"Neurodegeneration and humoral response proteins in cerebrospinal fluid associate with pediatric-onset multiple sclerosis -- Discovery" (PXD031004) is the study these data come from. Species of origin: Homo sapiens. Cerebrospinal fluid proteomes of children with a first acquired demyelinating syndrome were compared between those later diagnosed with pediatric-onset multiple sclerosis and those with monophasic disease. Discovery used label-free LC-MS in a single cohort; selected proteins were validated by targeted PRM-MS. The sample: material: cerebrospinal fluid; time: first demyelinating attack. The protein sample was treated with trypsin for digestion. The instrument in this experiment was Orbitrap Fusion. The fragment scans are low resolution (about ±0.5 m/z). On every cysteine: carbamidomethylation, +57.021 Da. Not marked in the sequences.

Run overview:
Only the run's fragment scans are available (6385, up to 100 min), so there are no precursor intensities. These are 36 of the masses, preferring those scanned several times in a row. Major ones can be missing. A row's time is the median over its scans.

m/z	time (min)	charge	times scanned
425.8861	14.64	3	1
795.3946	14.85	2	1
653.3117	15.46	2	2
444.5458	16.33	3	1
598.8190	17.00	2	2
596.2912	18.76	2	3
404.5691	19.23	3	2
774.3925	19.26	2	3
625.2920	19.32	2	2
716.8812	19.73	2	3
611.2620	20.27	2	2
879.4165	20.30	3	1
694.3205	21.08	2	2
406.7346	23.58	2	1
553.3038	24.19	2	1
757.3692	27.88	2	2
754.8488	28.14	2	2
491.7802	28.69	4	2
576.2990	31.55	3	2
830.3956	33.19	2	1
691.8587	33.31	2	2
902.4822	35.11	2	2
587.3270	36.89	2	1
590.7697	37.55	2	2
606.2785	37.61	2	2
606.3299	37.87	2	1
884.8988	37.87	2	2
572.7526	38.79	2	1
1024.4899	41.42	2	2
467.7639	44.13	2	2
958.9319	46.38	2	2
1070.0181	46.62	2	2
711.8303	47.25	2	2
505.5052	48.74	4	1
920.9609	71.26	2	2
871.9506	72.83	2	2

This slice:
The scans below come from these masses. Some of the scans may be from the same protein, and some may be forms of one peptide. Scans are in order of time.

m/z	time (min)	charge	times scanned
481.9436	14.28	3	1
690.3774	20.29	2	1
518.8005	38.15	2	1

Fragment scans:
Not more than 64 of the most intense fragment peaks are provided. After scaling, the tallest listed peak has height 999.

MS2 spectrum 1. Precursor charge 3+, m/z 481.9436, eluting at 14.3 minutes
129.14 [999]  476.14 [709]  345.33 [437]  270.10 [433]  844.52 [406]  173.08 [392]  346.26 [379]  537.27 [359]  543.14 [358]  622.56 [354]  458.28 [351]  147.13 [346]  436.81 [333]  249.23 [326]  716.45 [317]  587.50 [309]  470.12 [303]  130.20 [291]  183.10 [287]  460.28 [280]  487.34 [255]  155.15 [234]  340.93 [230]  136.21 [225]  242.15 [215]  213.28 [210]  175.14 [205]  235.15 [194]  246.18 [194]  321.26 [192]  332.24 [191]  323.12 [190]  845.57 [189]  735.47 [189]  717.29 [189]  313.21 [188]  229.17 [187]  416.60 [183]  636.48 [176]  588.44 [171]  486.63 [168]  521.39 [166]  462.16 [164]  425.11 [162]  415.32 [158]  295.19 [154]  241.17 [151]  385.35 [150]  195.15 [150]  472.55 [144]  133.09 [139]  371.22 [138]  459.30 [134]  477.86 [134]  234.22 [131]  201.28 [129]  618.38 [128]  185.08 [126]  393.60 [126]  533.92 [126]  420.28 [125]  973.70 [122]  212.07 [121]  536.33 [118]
Likeliest peptide: QEILKLENSGGKK (99%)
Assignments:
y1-H2O+	129.14
y10++	537.27
y1+	147.13
y3+	332.24
y8++	416.60
y4++	195.15
b3+	371.22

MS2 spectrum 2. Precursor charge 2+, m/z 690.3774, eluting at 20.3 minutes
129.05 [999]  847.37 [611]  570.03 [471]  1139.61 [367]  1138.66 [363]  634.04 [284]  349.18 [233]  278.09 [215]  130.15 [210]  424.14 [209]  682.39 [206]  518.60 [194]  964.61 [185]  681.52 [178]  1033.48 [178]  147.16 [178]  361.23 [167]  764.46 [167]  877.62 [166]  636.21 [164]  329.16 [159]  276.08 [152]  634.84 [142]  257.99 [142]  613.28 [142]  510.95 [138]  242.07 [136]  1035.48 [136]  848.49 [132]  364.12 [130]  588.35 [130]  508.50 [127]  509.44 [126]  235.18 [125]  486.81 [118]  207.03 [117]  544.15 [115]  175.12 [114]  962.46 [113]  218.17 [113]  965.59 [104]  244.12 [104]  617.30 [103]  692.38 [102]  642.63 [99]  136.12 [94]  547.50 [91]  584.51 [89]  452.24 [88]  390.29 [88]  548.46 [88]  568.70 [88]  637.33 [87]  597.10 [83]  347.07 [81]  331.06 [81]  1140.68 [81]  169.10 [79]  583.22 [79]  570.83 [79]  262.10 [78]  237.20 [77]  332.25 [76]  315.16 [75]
Likeliest peptide: KFALSSPSKSAEK (60%)
Assignments:
y1-H2O+	129.05
prec-H2O++	681.52
y10+ or b10+	1033.48
y1+	147.16
b3-H2O+ or y3-H2O+	329.16
y2+ or b2+	276.08
y3+ or b3+	347.07

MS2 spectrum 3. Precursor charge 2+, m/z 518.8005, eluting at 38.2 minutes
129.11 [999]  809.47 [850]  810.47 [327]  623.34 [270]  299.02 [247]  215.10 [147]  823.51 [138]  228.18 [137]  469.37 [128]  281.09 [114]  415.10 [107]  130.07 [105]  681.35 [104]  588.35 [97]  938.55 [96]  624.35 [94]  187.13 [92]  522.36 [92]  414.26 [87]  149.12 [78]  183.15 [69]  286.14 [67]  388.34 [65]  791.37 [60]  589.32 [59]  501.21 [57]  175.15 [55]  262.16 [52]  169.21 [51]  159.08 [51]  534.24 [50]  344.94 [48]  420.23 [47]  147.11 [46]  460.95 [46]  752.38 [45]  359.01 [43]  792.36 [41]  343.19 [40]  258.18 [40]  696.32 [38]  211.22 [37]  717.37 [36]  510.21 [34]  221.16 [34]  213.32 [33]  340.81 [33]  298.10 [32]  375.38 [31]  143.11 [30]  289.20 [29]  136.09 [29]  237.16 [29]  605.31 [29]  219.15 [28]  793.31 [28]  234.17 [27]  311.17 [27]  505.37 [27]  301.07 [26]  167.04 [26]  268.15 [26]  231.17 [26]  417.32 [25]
Likeliest peptide: VKWTFLSR (99%)
Assignments:
y6+	809.47
y6+ isotope	810.47
y5+	623.34
b2+	228.18
y7++	469.37
y5+ isotope	624.35
y4+	522.36
b3+	414.26
y6-H2O+	791.37
y1+	175.15
y2+	262.16
imm. W	159.08
b2-NH3+	211.22
y3+	375.38
y5-H2O+	605.31
y4-NH3+	505.37

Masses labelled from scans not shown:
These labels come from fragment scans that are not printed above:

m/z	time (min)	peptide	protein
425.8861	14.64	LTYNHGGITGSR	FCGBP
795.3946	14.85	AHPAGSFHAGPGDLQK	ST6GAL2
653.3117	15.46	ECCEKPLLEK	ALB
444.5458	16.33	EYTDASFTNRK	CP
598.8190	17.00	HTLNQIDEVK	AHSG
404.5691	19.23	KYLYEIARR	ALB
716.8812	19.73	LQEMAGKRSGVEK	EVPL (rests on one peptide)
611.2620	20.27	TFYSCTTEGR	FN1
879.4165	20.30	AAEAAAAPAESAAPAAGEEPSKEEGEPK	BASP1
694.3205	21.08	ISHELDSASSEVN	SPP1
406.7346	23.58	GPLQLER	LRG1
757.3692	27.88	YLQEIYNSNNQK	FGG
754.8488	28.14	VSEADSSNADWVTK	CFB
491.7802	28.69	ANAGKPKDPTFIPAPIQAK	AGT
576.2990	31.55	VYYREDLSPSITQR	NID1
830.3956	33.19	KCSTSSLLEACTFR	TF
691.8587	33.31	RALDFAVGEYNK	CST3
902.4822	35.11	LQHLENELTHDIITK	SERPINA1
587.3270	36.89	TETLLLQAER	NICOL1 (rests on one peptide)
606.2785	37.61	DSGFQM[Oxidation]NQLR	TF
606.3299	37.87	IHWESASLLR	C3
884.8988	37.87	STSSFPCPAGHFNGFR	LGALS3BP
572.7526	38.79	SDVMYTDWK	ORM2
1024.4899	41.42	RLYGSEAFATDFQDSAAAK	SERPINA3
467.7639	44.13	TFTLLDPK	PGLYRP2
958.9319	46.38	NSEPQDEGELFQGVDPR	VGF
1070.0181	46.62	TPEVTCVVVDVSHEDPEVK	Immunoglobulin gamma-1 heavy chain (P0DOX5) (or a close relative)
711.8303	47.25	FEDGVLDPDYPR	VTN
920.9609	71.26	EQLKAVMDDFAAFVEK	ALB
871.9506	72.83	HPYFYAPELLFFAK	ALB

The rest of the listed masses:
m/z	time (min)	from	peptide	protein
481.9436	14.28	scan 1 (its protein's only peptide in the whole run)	QEILKLENSGGKK	MKS1 (rests on one peptide)
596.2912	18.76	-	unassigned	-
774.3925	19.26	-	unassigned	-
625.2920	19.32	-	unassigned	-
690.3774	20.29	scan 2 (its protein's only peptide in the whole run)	KFALSSPSKSAEK (uncertain)	Putative uncharacterized protein ENSP00000382790 (A8MVM7), if the peptide is right (rests on one peptide)
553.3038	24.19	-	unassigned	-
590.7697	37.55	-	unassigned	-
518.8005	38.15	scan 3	VKWTFLSR	BCAN
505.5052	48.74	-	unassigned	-